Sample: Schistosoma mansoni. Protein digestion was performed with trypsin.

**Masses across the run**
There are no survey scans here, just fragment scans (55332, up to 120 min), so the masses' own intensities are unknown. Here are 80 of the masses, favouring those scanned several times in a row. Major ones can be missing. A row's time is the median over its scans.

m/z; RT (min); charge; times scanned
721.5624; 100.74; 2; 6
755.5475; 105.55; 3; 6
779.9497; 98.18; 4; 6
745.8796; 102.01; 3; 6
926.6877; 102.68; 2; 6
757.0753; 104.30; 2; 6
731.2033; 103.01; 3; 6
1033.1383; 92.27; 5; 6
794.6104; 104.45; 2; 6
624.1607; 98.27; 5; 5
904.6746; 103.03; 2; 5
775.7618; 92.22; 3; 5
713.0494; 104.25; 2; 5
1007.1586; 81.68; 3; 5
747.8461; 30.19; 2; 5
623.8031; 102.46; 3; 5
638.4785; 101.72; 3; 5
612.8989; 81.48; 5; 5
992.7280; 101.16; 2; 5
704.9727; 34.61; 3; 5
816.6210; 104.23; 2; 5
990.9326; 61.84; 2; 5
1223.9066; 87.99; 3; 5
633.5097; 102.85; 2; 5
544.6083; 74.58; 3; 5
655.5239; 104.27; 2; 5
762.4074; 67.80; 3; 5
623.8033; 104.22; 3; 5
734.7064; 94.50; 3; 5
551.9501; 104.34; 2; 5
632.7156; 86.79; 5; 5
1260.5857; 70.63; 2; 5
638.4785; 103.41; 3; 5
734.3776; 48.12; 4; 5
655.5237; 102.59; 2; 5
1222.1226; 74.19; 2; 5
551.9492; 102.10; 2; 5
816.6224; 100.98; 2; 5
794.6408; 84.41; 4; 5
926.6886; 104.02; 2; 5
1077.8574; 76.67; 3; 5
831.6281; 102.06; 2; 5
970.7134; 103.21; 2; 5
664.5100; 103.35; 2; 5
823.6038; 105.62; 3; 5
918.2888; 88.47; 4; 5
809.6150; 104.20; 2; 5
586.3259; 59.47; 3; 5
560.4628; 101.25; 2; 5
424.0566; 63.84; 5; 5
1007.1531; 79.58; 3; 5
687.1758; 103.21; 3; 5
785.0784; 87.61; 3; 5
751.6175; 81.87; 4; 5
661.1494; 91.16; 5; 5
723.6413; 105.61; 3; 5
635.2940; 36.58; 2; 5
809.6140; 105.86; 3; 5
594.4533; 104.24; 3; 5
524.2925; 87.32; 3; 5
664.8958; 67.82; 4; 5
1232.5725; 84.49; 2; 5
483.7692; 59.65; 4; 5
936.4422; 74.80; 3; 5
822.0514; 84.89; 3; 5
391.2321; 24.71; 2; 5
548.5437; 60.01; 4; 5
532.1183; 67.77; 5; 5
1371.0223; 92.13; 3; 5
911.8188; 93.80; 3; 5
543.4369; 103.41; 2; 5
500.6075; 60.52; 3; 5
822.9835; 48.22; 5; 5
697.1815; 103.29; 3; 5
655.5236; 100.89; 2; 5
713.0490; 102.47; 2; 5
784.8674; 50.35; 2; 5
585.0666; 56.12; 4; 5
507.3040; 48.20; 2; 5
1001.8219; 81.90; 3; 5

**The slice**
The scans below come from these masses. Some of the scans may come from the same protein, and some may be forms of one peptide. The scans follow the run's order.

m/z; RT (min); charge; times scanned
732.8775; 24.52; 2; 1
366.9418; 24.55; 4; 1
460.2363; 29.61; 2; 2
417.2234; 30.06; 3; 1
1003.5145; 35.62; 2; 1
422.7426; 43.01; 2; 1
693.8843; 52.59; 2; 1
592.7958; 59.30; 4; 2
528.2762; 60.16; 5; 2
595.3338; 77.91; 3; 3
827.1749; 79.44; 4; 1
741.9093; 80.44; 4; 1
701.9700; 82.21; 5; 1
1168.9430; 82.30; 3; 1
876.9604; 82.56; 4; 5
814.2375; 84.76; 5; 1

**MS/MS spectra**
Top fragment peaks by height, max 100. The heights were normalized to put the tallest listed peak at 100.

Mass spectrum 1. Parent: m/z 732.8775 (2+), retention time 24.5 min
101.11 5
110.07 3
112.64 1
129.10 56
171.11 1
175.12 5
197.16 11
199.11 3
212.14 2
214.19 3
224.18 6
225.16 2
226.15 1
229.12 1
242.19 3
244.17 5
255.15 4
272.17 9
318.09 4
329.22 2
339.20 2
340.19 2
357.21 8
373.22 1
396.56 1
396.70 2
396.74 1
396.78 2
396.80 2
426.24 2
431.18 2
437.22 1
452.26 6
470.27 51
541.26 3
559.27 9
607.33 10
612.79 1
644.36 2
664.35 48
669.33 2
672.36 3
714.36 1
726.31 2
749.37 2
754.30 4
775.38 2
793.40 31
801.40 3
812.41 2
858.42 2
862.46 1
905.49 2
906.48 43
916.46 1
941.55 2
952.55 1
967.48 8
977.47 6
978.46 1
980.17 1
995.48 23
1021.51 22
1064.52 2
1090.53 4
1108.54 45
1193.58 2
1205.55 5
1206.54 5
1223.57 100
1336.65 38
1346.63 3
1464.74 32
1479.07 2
Top hit: KIDSDLEGHPTPR
Match confidence: near certain
Other possibilities: none
From: transketolase (A0A5K4F1T0)
What each peak is: a1 = 101.11; immonium H = 110.07; PT-CO internal = 171.11; y1 = 175.12; PT internal = 199.11; a2 = 214.19; b2-H2O = 224.18; b2-NH3 = 225.16; ID internal = 229.12; b2 = 242.19; y2-NH3 = 255.15; y2 = 272.17; DSD internal = 318.09; a3 = 329.22; b3-H2O = 339.20; b3-NH3 = 340.19; b3 = 357.21; y3 = 373.22; IDSD internal = 431.18; LEGH internal = 437.22; y4-H2O = 452.26; y4 = 470.27; b5-H2O = 541.26; b5 = 559.27; y5 = 607.33; a6 = 644.36; y6 = 664.35; b6 = 672.36; y7-H2O = 775.38; y7 = 793.40; b7 = 801.40; b8 = 858.42; y8 = 906.48; a9 = 967.48; b9-H2O = 977.47; b9-NH3 = 978.46; b9 = 995.48; y9 = 1021.51; y10-H2O = 1090.53; y10 = 1108.54; b11 = 1193.58; y11-H2O = 1205.55; y11-NH3 = 1206.54; y11 = 1223.57; y12 = 1336.65; precursor = 1464.74

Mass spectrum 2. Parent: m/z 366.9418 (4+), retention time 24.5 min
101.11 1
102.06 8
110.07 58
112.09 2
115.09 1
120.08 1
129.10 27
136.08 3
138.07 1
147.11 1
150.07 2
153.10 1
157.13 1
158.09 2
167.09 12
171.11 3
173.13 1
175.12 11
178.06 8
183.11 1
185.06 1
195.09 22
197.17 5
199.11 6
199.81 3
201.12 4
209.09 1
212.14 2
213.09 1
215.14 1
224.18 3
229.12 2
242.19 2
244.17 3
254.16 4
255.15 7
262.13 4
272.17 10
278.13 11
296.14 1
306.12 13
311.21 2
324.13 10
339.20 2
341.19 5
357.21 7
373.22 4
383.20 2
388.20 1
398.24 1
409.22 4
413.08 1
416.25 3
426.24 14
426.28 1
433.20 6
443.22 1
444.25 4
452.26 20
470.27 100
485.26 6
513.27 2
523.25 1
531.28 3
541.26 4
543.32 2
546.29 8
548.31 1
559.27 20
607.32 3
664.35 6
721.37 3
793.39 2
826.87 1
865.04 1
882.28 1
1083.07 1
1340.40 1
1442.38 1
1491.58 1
The same neutral mass as scan 1, at another charge and at about the same time. Recurring here: scan 1's b3, b5, y1, y2, y3, y4, y6 and y7.
Top hit: KIDSDLEGHPTPR
Match confidence: near certain
Other possibilities: none
From: transketolase (A0A5K4F1T0)
What each peak is: a1 = 101.11; immonium E = 102.06; immonium H = 110.07; immonium R-NH3 = 112.09; y1-NH3 = 158.09; GH-CO internal = 167.09; PT-CO internal = 171.11; y1 = 175.12; GH internal = 195.09; PT internal = 199.11; ID-CO internal = 201.12; b2-H2O = 224.18; ID internal = 229.12; b2 = 242.19; y2-H2O = 254.16; y2-NH3 = 255.15; y2 = 272.17; EGH-H2O internal = 306.12; EGH internal = 324.13; b3-H2O = 339.20; b3 = 357.21; y3 = 373.22; y7-H2O²⁺ = 388.20; a4 = 416.25; b4 = 444.25; y4-H2O = 452.26; y4 = 470.27; a5 = 531.28; b5-H2O = 541.26; b5 = 559.27; y6 = 664.35; y7 = 793.39

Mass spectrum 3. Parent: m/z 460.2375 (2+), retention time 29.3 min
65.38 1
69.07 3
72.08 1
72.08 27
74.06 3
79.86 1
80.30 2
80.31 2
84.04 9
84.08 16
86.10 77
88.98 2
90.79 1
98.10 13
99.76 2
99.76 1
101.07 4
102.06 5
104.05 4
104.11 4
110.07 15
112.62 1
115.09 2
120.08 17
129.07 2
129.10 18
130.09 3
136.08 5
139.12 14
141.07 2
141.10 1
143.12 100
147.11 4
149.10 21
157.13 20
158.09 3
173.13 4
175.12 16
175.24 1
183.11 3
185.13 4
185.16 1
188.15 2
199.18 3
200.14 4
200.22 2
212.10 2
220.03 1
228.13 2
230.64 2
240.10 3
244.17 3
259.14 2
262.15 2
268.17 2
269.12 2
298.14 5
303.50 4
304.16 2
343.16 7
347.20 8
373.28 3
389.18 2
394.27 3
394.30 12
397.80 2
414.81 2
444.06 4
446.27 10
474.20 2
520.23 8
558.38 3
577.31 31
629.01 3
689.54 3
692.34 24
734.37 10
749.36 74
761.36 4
Top hit: [+57.0215]-IGDMVATR
Match confidence: very likely
Other possibilities: none
From: transketolase (A0A5K4F1T0)
What each peak is: immonium V = 72.08; immonium T = 74.06; immonium L/I = 86.10; immonium M = 104.05; a1 = 143.12; y1-NH3 = 158.09; y1 = 175.12; a2 = 200.14; b2 = 228.13; y2-NH3 = 259.14; b3 = 343.16; y3 = 347.20; y4 = 446.27; b4 = 474.20; y5 = 577.31; y6 = 692.34; y7 = 749.36

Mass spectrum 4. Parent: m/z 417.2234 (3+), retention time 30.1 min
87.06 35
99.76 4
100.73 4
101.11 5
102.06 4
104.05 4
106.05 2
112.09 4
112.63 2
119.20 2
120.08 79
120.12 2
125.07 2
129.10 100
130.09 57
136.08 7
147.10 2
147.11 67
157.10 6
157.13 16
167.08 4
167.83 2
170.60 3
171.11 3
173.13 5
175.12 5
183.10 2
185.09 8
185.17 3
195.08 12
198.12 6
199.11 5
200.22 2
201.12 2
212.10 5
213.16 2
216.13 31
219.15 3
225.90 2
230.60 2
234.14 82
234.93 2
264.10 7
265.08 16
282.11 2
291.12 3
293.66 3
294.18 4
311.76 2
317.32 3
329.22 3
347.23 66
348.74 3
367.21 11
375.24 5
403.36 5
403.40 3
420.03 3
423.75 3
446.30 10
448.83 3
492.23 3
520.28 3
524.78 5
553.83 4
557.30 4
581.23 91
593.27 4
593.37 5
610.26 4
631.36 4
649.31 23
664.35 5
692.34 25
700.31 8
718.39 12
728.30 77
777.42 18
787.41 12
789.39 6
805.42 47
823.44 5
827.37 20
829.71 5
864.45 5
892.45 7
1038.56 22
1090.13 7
Top hit: NPSSDRFVLSK
Match confidence: near certain
Other possibilities: none
From: transketolase (A0A5K4F1T0)
What each peak is: a1 = 87.06; immonium K = 101.11; immonium R-NH3 = 112.09; immonium F = 120.08; y1-H2O = 129.10; y1-NH3 = 130.09; y1 = 147.11; PS-CO internal = 157.10; PS-H2O internal = 167.08; LS-CO internal = 173.13; PS internal = 185.09; VL-CO internal = 185.17; b2-NH3 = 195.08; LS internal = 201.12; b2 = 212.10; VL internal = 213.16; y2-H2O = 216.13; y2 = 234.14; b3-NH3 = 282.11; y3-H2O = 329.22; y3 = 347.23; y6²⁺ = 375.24; y7-H2O²⁺ = 423.75; y4 = 446.30; y5 = 593.37; y9 = 1038.56

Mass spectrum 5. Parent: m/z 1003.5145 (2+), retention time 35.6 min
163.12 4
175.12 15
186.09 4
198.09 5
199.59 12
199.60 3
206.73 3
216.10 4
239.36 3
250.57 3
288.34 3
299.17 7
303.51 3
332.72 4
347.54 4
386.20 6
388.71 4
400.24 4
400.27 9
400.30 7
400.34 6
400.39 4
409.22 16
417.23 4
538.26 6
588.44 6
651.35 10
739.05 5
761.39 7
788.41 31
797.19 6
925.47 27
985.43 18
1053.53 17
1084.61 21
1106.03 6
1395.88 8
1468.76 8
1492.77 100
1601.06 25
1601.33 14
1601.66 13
Top hit: LGQSQPTQLQHHLEAYR
Match confidence: near certain
Other possibilities: none
From: transketolase (A0A5K4F1T0)
What each peak is: y1 = 175.12; GQ internal = 186.09; QS-H2O internal = 198.09; QS internal = 216.10; b3 = 299.17; b4 = 386.20; y3 = 409.22; y4 = 538.26; y5 = 651.35; y6 = 788.41; y7 = 925.47; y8 = 1053.53; b13 = 1468.76; y12 = 1492.77

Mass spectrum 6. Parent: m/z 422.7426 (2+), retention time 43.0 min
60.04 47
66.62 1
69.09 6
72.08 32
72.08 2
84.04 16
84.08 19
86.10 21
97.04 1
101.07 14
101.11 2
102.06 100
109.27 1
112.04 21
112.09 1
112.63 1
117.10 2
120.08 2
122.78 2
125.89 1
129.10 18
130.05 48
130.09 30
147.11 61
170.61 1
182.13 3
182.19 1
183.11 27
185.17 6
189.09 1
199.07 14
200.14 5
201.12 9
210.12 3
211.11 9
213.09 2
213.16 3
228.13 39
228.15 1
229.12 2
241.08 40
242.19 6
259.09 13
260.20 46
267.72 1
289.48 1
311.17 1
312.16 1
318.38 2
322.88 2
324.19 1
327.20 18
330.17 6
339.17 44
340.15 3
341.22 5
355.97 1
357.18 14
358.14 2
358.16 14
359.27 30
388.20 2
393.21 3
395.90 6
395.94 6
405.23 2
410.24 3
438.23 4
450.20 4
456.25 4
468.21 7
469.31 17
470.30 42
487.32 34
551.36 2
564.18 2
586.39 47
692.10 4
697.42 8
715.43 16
Top hit: [+42.0106]-SEVQVLK
Match confidence: near certain
Other possibilities: none
From: transketolase (A0A5K4F1T0)
What each peak is: immonium S = 60.04; immonium V = 72.08; immonium E-H2O = 84.04; immonium K-NH3 = 84.08; immonium L/I = 86.10; immonium Q = 101.07; immonium K = 101.11; a1 = 102.06; y1-H2O = 129.10; b1 = 130.05; y1-NH3 = 130.09; y1 = 147.11; VL-CO internal = 185.17; VQ-CO internal = 200.14; EV-CO internal = 201.12; EV-H2O internal = 211.11; VL internal = 213.16; VQ internal = 228.13; EV internal = 229.12; b2-H2O = 241.08; y2-H2O = 242.19; b2 = 259.09; y2 = 260.20; VQV internal = 327.20; a3 = 330.17; EVQ-H2O internal = 339.17; b3-H2O = 340.15; QVL internal = 341.22; EVQ internal = 357.18; b3 = 358.16; y3 = 359.27; EVQV internal = 456.25; b4-H2O = 468.21; y4-H2O = 469.31; y4-NH3 = 470.30; y4 = 487.32; y5 = 586.39; y6-H2O = 697.42; y6 = 715.43

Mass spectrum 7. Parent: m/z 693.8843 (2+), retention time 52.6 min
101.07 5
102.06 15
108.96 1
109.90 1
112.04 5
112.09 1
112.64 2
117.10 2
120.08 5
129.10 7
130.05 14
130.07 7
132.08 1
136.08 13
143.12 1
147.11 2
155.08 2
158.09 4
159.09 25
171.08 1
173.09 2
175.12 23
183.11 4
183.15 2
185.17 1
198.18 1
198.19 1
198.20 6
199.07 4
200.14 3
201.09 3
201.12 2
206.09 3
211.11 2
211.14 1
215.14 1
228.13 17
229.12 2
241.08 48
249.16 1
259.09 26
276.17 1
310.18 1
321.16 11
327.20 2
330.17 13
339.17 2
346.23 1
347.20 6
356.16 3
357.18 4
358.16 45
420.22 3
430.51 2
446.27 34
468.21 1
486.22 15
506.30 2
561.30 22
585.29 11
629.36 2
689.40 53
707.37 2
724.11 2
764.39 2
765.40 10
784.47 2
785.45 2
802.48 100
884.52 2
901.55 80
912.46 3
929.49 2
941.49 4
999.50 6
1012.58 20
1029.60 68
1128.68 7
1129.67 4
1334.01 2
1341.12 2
Against scan 6, the neutral mass is about 542.28 Da heavier. Shared peaks include scan 6's b1, b2 and b3. Moved by the same mass: that scan's y1 to 689.40 (y6 here), y2 to 802.48 (y7 here), y3 to 901.55 (y8 here), y4 to 1029.60 (y9 here), y5 to 1128.68 (y10 here).
Top hit: [+42.0106]-SEVQVLKDVATR
Match confidence: near certain
Other possibilities: none
From: transketolase (A0A5K4F1T0)
What each peak is: immonium Q = 101.07; a1 = 102.06; immonium R-NH3 = 112.09; b1 = 130.05; AT-H2O internal = 155.08; y1-NH3 = 158.09; AT internal = 173.09; y1 = 175.12; VQ-CO internal = 200.14; EV-CO internal = 201.12; EV-H2O internal = 211.11; VQ internal = 228.13; EV internal = 229.12; b2-H2O = 241.08; b2 = 259.09; y2 = 276.17; VQV internal = 327.20; a3 = 330.17; EVQ-H2O internal = 339.17; y3 = 347.20; EVQ internal = 357.18; b3 = 358.16; y4 = 446.27; b4-H2O = 468.21; b4 = 486.22; y9-H2O²⁺ = 506.30; y5 = 561.30; b5 = 585.29; y11²⁺ = 629.36; y6 = 689.40; y7-H2O = 784.47; y7-NH3 = 785.45; y7 = 802.48; y8-NH3 = 884.52; y8 = 901.55; b8 = 941.49; y9-NH3 = 1012.58; y9 = 1029.60; y10 = 1128.68

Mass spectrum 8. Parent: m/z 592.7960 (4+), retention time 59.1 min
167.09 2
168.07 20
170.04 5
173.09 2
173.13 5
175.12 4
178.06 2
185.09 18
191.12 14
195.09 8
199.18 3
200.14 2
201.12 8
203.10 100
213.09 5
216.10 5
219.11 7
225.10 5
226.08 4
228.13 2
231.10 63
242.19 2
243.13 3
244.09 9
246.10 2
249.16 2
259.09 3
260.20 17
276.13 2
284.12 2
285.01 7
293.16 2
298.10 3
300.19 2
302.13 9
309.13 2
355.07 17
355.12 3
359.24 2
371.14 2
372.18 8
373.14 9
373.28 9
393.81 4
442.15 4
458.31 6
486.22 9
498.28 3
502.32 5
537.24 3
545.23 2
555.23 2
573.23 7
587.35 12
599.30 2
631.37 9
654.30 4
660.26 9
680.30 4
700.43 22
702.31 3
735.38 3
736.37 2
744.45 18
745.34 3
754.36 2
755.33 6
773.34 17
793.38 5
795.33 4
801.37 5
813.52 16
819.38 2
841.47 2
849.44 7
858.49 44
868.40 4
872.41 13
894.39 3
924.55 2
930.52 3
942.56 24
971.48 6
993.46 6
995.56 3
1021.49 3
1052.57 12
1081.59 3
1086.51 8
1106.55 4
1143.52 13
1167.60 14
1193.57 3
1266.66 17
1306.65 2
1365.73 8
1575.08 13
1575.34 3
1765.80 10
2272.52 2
Top hit: TEAFGC[+57.0215]HSIVVDGHNIEELLK
Match confidence: near certain
Other possibilities: none
From: transketolase (A0A5K4F1T0)
What each peak is: GH-CO internal = 167.09; SI-CO internal = 173.13; AF-CO internal = 191.12; GH internal = 195.09; NI-CO internal = 200.14; SI internal = 201.12; a2 = 203.10; b2-H2O = 213.09; AF internal = 219.11; HS internal = 225.10; NI internal = 228.13; b2 = 231.10; y2-H2O = 242.19; IE internal = 243.13; EE internal = 259.09; y2 = 260.20; AFG internal = 276.13; b3-H2O = 284.12; C[+57.0215]H internal = 298.10; SIV internal = 300.19; b3 = 302.13; GHN internal = 309.13; GC[+57.0215]H internal = 355.12; IEE internal = 372.18; y3 = 373.28; GC[+57.0215]HS internal = 442.15; NIEE internal = 486.22; y8²⁺ = 498.28; y4 = 502.32; y5 = 631.37; y6 = 744.45; y7-NH3 = 841.47; y7 = 858.49; y8 = 995.56; y9 = 1052.57; y10 = 1167.60; y11 = 1266.66; y12 = 1365.73

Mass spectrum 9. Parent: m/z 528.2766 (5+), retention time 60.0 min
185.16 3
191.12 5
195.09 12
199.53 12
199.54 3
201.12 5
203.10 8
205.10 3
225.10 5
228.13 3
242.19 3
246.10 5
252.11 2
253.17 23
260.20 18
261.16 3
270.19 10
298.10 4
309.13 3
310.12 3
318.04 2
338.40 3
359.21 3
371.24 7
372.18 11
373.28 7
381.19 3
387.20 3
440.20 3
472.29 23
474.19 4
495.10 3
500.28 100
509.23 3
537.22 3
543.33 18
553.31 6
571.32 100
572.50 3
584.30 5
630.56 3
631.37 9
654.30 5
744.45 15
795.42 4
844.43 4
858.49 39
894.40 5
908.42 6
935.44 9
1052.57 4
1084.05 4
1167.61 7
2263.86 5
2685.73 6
Against scan 8, the neutral mass is about 269.19 Da heavier. Recurring here: scan 8's y2, y3, y5, y6, y7, y9 and y10. Shifted by that mass: that scan's b2 to 500.28 (b4 here), b3 to 571.32 (b5 here).
Top hit: LRTEAFGC[+57.0215]HSIVVDGHNIEELLK
Match confidence: near certain
Other possibilities: none
From: transketolase (A0A5K4F1T0)
What each peak is: GH internal = 195.09; SI internal = 201.12; FG internal = 205.10; HS internal = 225.10; NI internal = 228.13; y2-H2O = 242.19; HN internal = 252.11; b2-NH3 = 253.17; y2 = 260.20; b2 = 270.19; C[+57.0215]H internal = 298.10; GHN internal = 309.13; DGH internal = 310.12; b3 = 371.24; IEE internal = 372.18; y3 = 373.28; RTE internal = 387.20; a4 = 472.29; b4 = 500.28; a5 = 543.33; b5-H2O = 553.31; b5 = 571.32; y10²⁺ = 584.30; y5 = 631.37; y6 = 744.45; y7 = 858.49; b8 = 935.44; y9 = 1052.57; y10 = 1167.61

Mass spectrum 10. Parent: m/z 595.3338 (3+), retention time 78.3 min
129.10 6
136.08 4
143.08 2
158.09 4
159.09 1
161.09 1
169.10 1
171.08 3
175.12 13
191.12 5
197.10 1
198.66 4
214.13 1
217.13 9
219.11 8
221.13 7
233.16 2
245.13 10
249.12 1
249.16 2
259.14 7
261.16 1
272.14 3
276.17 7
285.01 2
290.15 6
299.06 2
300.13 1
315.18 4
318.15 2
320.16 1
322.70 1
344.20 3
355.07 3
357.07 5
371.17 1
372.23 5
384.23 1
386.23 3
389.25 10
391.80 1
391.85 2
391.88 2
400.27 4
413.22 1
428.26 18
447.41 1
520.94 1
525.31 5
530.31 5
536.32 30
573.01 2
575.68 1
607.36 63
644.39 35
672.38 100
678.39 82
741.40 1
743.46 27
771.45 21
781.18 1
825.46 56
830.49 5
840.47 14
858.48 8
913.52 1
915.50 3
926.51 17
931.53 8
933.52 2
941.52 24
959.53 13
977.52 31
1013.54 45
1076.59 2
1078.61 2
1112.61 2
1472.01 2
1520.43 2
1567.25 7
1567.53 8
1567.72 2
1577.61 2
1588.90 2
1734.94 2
Top hit: GRTIPFVSTFAAFLTR
Match confidence: near certain
Other possibilities: none
From: transketolase (A0A5K4F1T0)
What each peak is: AA internal = 143.08; b3²⁺ = 158.09; y1 = 175.12; FA-CO internal = 191.12; b2-NH3 = 197.10; b2 = 214.13; PF-CO internal = 217.13; FA internal = 219.11; TF-CO internal = 221.13; FL-CO internal = 233.16; PF internal = 245.13; TF internal = 249.12; y2-NH3 = 259.14; FL internal = 261.16; y2 = 276.17; FAA internal = 290.15; b3 = 315.18; TFA internal = 320.16; PFV internal = 344.20; b7²⁺ = 386.23; y3 = 389.25; a4 = 400.27; b4 = 428.26; b5 = 525.31; y4 = 536.32; y5 = 607.36; a6 = 644.39; b6 = 672.38; y6 = 678.39; a7 = 743.46; b7 = 771.45; y7 = 825.46; a8 = 830.49; b8-H2O = 840.47; b8 = 858.48; y8 = 926.51; a9 = 931.53; b9-H2O = 941.52; b9 = 959.53; y9 = 1013.54; y10 = 1112.61

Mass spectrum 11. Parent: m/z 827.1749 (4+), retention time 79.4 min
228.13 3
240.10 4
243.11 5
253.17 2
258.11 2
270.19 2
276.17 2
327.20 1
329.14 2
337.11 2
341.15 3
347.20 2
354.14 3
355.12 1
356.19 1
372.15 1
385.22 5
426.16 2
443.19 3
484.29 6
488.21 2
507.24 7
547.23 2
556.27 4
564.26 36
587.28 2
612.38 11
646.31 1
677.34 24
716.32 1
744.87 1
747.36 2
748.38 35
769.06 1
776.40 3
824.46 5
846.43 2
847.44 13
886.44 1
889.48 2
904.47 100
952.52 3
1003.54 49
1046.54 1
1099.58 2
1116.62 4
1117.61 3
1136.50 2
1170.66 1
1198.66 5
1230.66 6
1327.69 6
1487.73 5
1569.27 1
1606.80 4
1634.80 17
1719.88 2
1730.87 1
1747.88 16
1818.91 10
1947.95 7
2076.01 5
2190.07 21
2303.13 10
Top hit: LRDVKPDQFVEC[+57.0215]FIAEQNLVGVAIGC[+57.0215]ATR
Match confidence: near certain
Other possibilities: none
From: transketolase (A0A5K4F1T0)
What each peak is: EQ-H2O internal = 240.10; QN internal = 243.11; b2-NH3 = 253.17; EQ internal = 258.11; b2 = 270.19; y2 = 276.17; NLV internal = 327.20; AEQ internal = 329.14; PDQ internal = 341.15; y3 = 347.20; EQN-H2O internal = 354.14; QNL internal = 356.19; EQN internal = 372.15; b3 = 385.22; AEQN internal = 443.19; b4 = 484.29; PDQF internal = 488.21; y4 = 507.24; y5-NH3 = 547.23; y5 = 564.26; PDQFV internal = 587.28; b5 = 612.38; y6 = 677.34; PDQFVE internal = 716.32; y7 = 748.38; b7 = 824.46; y8 = 847.44; y9 = 904.47; b8 = 952.52; y10 = 1003.54; b9 = 1099.58; y11 = 1116.62; a10 = 1170.66; b10 = 1198.66; y12 = 1230.66; b11 = 1327.69; b12 = 1487.73; a13 = 1606.80; b13 = 1634.80; b14 = 1747.88; b15 = 1818.91; b16 = 1947.95; b17 = 2076.01; b18 = 2190.07; b19 = 2303.13

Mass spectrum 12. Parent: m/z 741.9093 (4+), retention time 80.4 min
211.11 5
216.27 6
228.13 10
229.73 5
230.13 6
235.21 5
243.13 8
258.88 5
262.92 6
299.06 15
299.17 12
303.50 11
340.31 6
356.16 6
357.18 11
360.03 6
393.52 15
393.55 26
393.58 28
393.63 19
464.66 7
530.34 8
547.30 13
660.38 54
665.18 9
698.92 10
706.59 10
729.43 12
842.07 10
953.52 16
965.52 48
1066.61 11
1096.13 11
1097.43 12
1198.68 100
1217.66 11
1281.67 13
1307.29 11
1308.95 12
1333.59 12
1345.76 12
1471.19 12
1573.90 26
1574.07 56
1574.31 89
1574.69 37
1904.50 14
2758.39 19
Top hit: GHAAPILYAAWAQVGLFPESELLNLRK
Match confidence: toss-up
Other possibilities: none
From: transketolase (A0A5K4F1T0), if the peptide is right
What each peak is: AQV internal = 299.17; y4 = 530.34; b6 = 547.30; b7 = 660.38; b10 = 965.52; y10 = 1198.68; y11 = 1345.76

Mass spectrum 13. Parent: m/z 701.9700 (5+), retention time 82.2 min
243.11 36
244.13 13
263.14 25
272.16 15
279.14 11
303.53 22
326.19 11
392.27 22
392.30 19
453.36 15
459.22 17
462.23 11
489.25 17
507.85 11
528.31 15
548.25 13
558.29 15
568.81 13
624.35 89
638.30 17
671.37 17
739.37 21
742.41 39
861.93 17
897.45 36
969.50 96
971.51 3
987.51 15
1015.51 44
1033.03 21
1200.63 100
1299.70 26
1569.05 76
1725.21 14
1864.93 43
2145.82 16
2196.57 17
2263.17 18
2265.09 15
Top hit: LPFVDVATGSLGQGVSIAAGMAYVGKYIDKASYR as its M+1 isotope
Match confidence: toss-up
Other possibilities: none
From: transketolase (A0A5K4F1T0), if the peptide is right
What each peak is: GQG internal = 243.11; DK internal = 244.13; YV internal = 263.14; VAT internal = 272.16; PFVD internal = 459.22; PFVDV internal = 558.29; y5 = 624.35; b6 = 671.37; y6 = 739.37; b7 = 742.41; b10-H2O = 969.50; b10 = 987.51; y8 = 1015.51; y10 = 1200.63; y11 = 1299.70

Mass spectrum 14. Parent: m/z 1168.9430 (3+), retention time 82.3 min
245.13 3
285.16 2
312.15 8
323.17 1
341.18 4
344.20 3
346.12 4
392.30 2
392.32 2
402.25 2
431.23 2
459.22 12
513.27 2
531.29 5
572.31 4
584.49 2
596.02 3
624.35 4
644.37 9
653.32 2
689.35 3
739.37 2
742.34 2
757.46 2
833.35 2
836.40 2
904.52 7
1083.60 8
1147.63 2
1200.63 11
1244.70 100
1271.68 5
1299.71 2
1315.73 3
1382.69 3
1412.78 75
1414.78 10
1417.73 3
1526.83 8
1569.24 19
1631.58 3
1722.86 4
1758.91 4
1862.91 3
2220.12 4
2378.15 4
Top hit: LPFVDVATGSLGQGVSIAAGMAYVGKYIDKASYR
Match confidence: toss-up
Other possibilities: none
From: transketolase (A0A5K4F1T0), if the peptide is right
What each peak is: b5 = 572.31; y5 = 624.35; y6 = 739.37; y10 = 1200.63; y11 = 1299.71; y28²⁺ = 1417.73

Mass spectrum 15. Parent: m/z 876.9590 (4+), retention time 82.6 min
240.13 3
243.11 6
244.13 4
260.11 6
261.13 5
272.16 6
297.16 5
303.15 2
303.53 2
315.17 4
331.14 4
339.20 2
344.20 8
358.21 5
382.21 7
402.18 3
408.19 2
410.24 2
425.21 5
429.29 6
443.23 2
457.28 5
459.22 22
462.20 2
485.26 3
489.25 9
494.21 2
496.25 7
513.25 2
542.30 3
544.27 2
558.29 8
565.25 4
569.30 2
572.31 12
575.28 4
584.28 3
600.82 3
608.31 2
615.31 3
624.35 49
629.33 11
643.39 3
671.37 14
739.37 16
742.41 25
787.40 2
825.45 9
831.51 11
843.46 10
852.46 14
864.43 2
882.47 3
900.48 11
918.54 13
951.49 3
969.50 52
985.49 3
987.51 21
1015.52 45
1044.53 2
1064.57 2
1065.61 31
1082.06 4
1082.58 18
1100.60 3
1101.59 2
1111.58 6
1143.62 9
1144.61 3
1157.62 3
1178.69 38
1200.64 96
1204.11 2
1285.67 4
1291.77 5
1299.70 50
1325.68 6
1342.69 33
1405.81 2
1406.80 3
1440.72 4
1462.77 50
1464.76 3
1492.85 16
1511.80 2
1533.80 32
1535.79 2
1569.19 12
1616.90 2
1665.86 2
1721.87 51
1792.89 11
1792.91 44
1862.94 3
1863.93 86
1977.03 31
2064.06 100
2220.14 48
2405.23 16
Top hit: LPFVDVATGSLGQGVSIAAGMAYVGKYIDKASYR
Match confidence: near certain
Other possibilities: none
From: transketolase (A0A5K4F1T0)
What each peak is: GQG internal = 243.11; DK internal = 244.13; AGM internal = 260.11; VAT internal = 272.16; DKA internal = 315.17; AAGM internal = 331.14; PFV internal = 344.20; b3 = 358.21; y3-NH3 = 408.19; y3 = 425.21; a4 = 429.29; b4 = 457.28; PFVD internal = 459.22; y4 = 496.25; PFVDV internal = 558.29; b5 = 572.31; y10²⁺ = 600.82; y5 = 624.35; PFVDVA internal = 629.33; b6 = 671.37; y6 = 739.37; b7 = 742.41; b8-H2O = 825.45; b8 = 843.46; y7 = 852.46; b9-H2O = 882.47; b9 = 900.48; b10-H2O = 969.50; b10 = 987.51; y8 = 1015.52; y20²⁺ = 1082.06; b11-H2O = 1082.58; b11 = 1100.60; y9 = 1143.62; b12 = 1157.62; y10 = 1200.64; b13 = 1285.67; y11 = 1299.70; b14 = 1342.69; y12 = 1462.77; y13 = 1533.80; b33²⁺ = 1665.86; y15 = 1721.87; y16 = 1792.91; y17 = 1863.93; y18 = 1977.03; y19 = 2064.06; y21 = 2220.14; y23 = 2405.23

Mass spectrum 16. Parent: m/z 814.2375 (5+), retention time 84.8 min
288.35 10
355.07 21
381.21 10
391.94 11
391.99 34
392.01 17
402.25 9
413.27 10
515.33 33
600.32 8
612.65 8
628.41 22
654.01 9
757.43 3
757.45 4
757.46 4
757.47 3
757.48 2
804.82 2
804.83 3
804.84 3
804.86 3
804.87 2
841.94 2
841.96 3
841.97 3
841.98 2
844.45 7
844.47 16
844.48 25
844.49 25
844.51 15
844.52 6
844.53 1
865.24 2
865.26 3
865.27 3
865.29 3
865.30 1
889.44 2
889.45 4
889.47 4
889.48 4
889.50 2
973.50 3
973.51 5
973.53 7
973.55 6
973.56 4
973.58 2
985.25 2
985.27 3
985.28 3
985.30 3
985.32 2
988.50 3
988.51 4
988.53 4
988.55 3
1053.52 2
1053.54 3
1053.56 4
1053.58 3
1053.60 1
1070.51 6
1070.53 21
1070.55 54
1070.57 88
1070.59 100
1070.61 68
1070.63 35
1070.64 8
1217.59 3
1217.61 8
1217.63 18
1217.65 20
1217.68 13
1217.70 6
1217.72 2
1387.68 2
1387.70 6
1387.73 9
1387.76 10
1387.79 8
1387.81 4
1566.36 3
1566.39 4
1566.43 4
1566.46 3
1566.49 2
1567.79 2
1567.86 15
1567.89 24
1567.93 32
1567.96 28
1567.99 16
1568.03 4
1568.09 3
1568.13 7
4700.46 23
Top hit: NPSSDRFVLSKGHAAPILYAAWAQVGLFPESELLNLR
Match confidence: very likely
Other possibilities: none
From: transketolase (A0A5K4F1T0)
What each peak is: y3 = 402.25; y4 = 515.33; y10-H2O²⁺ = 600.32; y5 = 628.41; y6 = 757.46; y7 = 844.49; b17²⁺ = 889.47; y8 = 973.53; y9-NH3 = 1053.56; y9 = 1070.59; y10 = 1217.65; y12 = 1387.76; b15 = 1567.79

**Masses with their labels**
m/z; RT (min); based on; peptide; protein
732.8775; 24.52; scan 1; KIDSDLEGHPTPR; transketolase (A0A5K4F1T0)
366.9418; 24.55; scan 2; KIDSDLEGHPTPR; transketolase (A0A5K4F1T0)
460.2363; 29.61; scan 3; [+57.0215]-IGDMVATR; transketolase (A0A5K4F1T0)
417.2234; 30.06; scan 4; NPSSDRFVLSK; transketolase (A0A5K4F1T0)
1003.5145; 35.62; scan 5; LGQSQPTQLQHHLEAYR; transketolase (A0A5K4F1T0)
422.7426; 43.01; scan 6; [+42.0106]-SEVQVLK; transketolase (A0A5K4F1T0)
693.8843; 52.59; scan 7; [+42.0106]-SEVQVLKDVATR; transketolase (A0A5K4F1T0)
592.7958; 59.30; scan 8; TEAFGC[+57.0215]HSIVVDGHNIEELLK; transketolase (A0A5K4F1T0)
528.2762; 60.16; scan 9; LRTEAFGC[+57.0215]HSIVVDGHNIEELLK; transketolase (A0A5K4F1T0)
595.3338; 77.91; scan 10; GRTIPFVSTFAAFLTR; transketolase (A0A5K4F1T0)
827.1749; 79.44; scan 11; LRDVKPDQFVEC[+57.0215]FIAEQNLVGVAIGC[+57.0215]ATR; transketolase (A0A5K4F1T0)
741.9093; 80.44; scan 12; GHAAPILYAAWAQVGLFPESELLNLRK (uncertain); transketolase (A0A5K4F1T0), if the peptide is right
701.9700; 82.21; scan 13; LPFVDVATGSLGQGVSIAAGMAYVGKYIDKASYR as its M+1 isotope (uncertain); transketolase (A0A5K4F1T0), if the peptide is right
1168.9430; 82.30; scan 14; LPFVDVATGSLGQGVSIAAGMAYVGKYIDKASYR (uncertain); transketolase (A0A5K4F1T0), if the peptide is right
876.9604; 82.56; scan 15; LPFVDVATGSLGQGVSIAAGMAYVGKYIDKASYR; transketolase (A0A5K4F1T0)
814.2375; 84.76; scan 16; NPSSDRFVLSKGHAAPILYAAWAQVGLFPESELLNLR; transketolase (A0A5K4F1T0)

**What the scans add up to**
- Scans 1, 2, 3, 4, 5, 6, 7, 8, 9, 10, 11, 15 and 16: 12 peptides of transketolase (A0A5K4F1T0). These scans cover residues 2-13, 57-140, 179-218, 309-316 and 349-393 of its 624 residues. Scans 12, 13 and 14 may belong here too.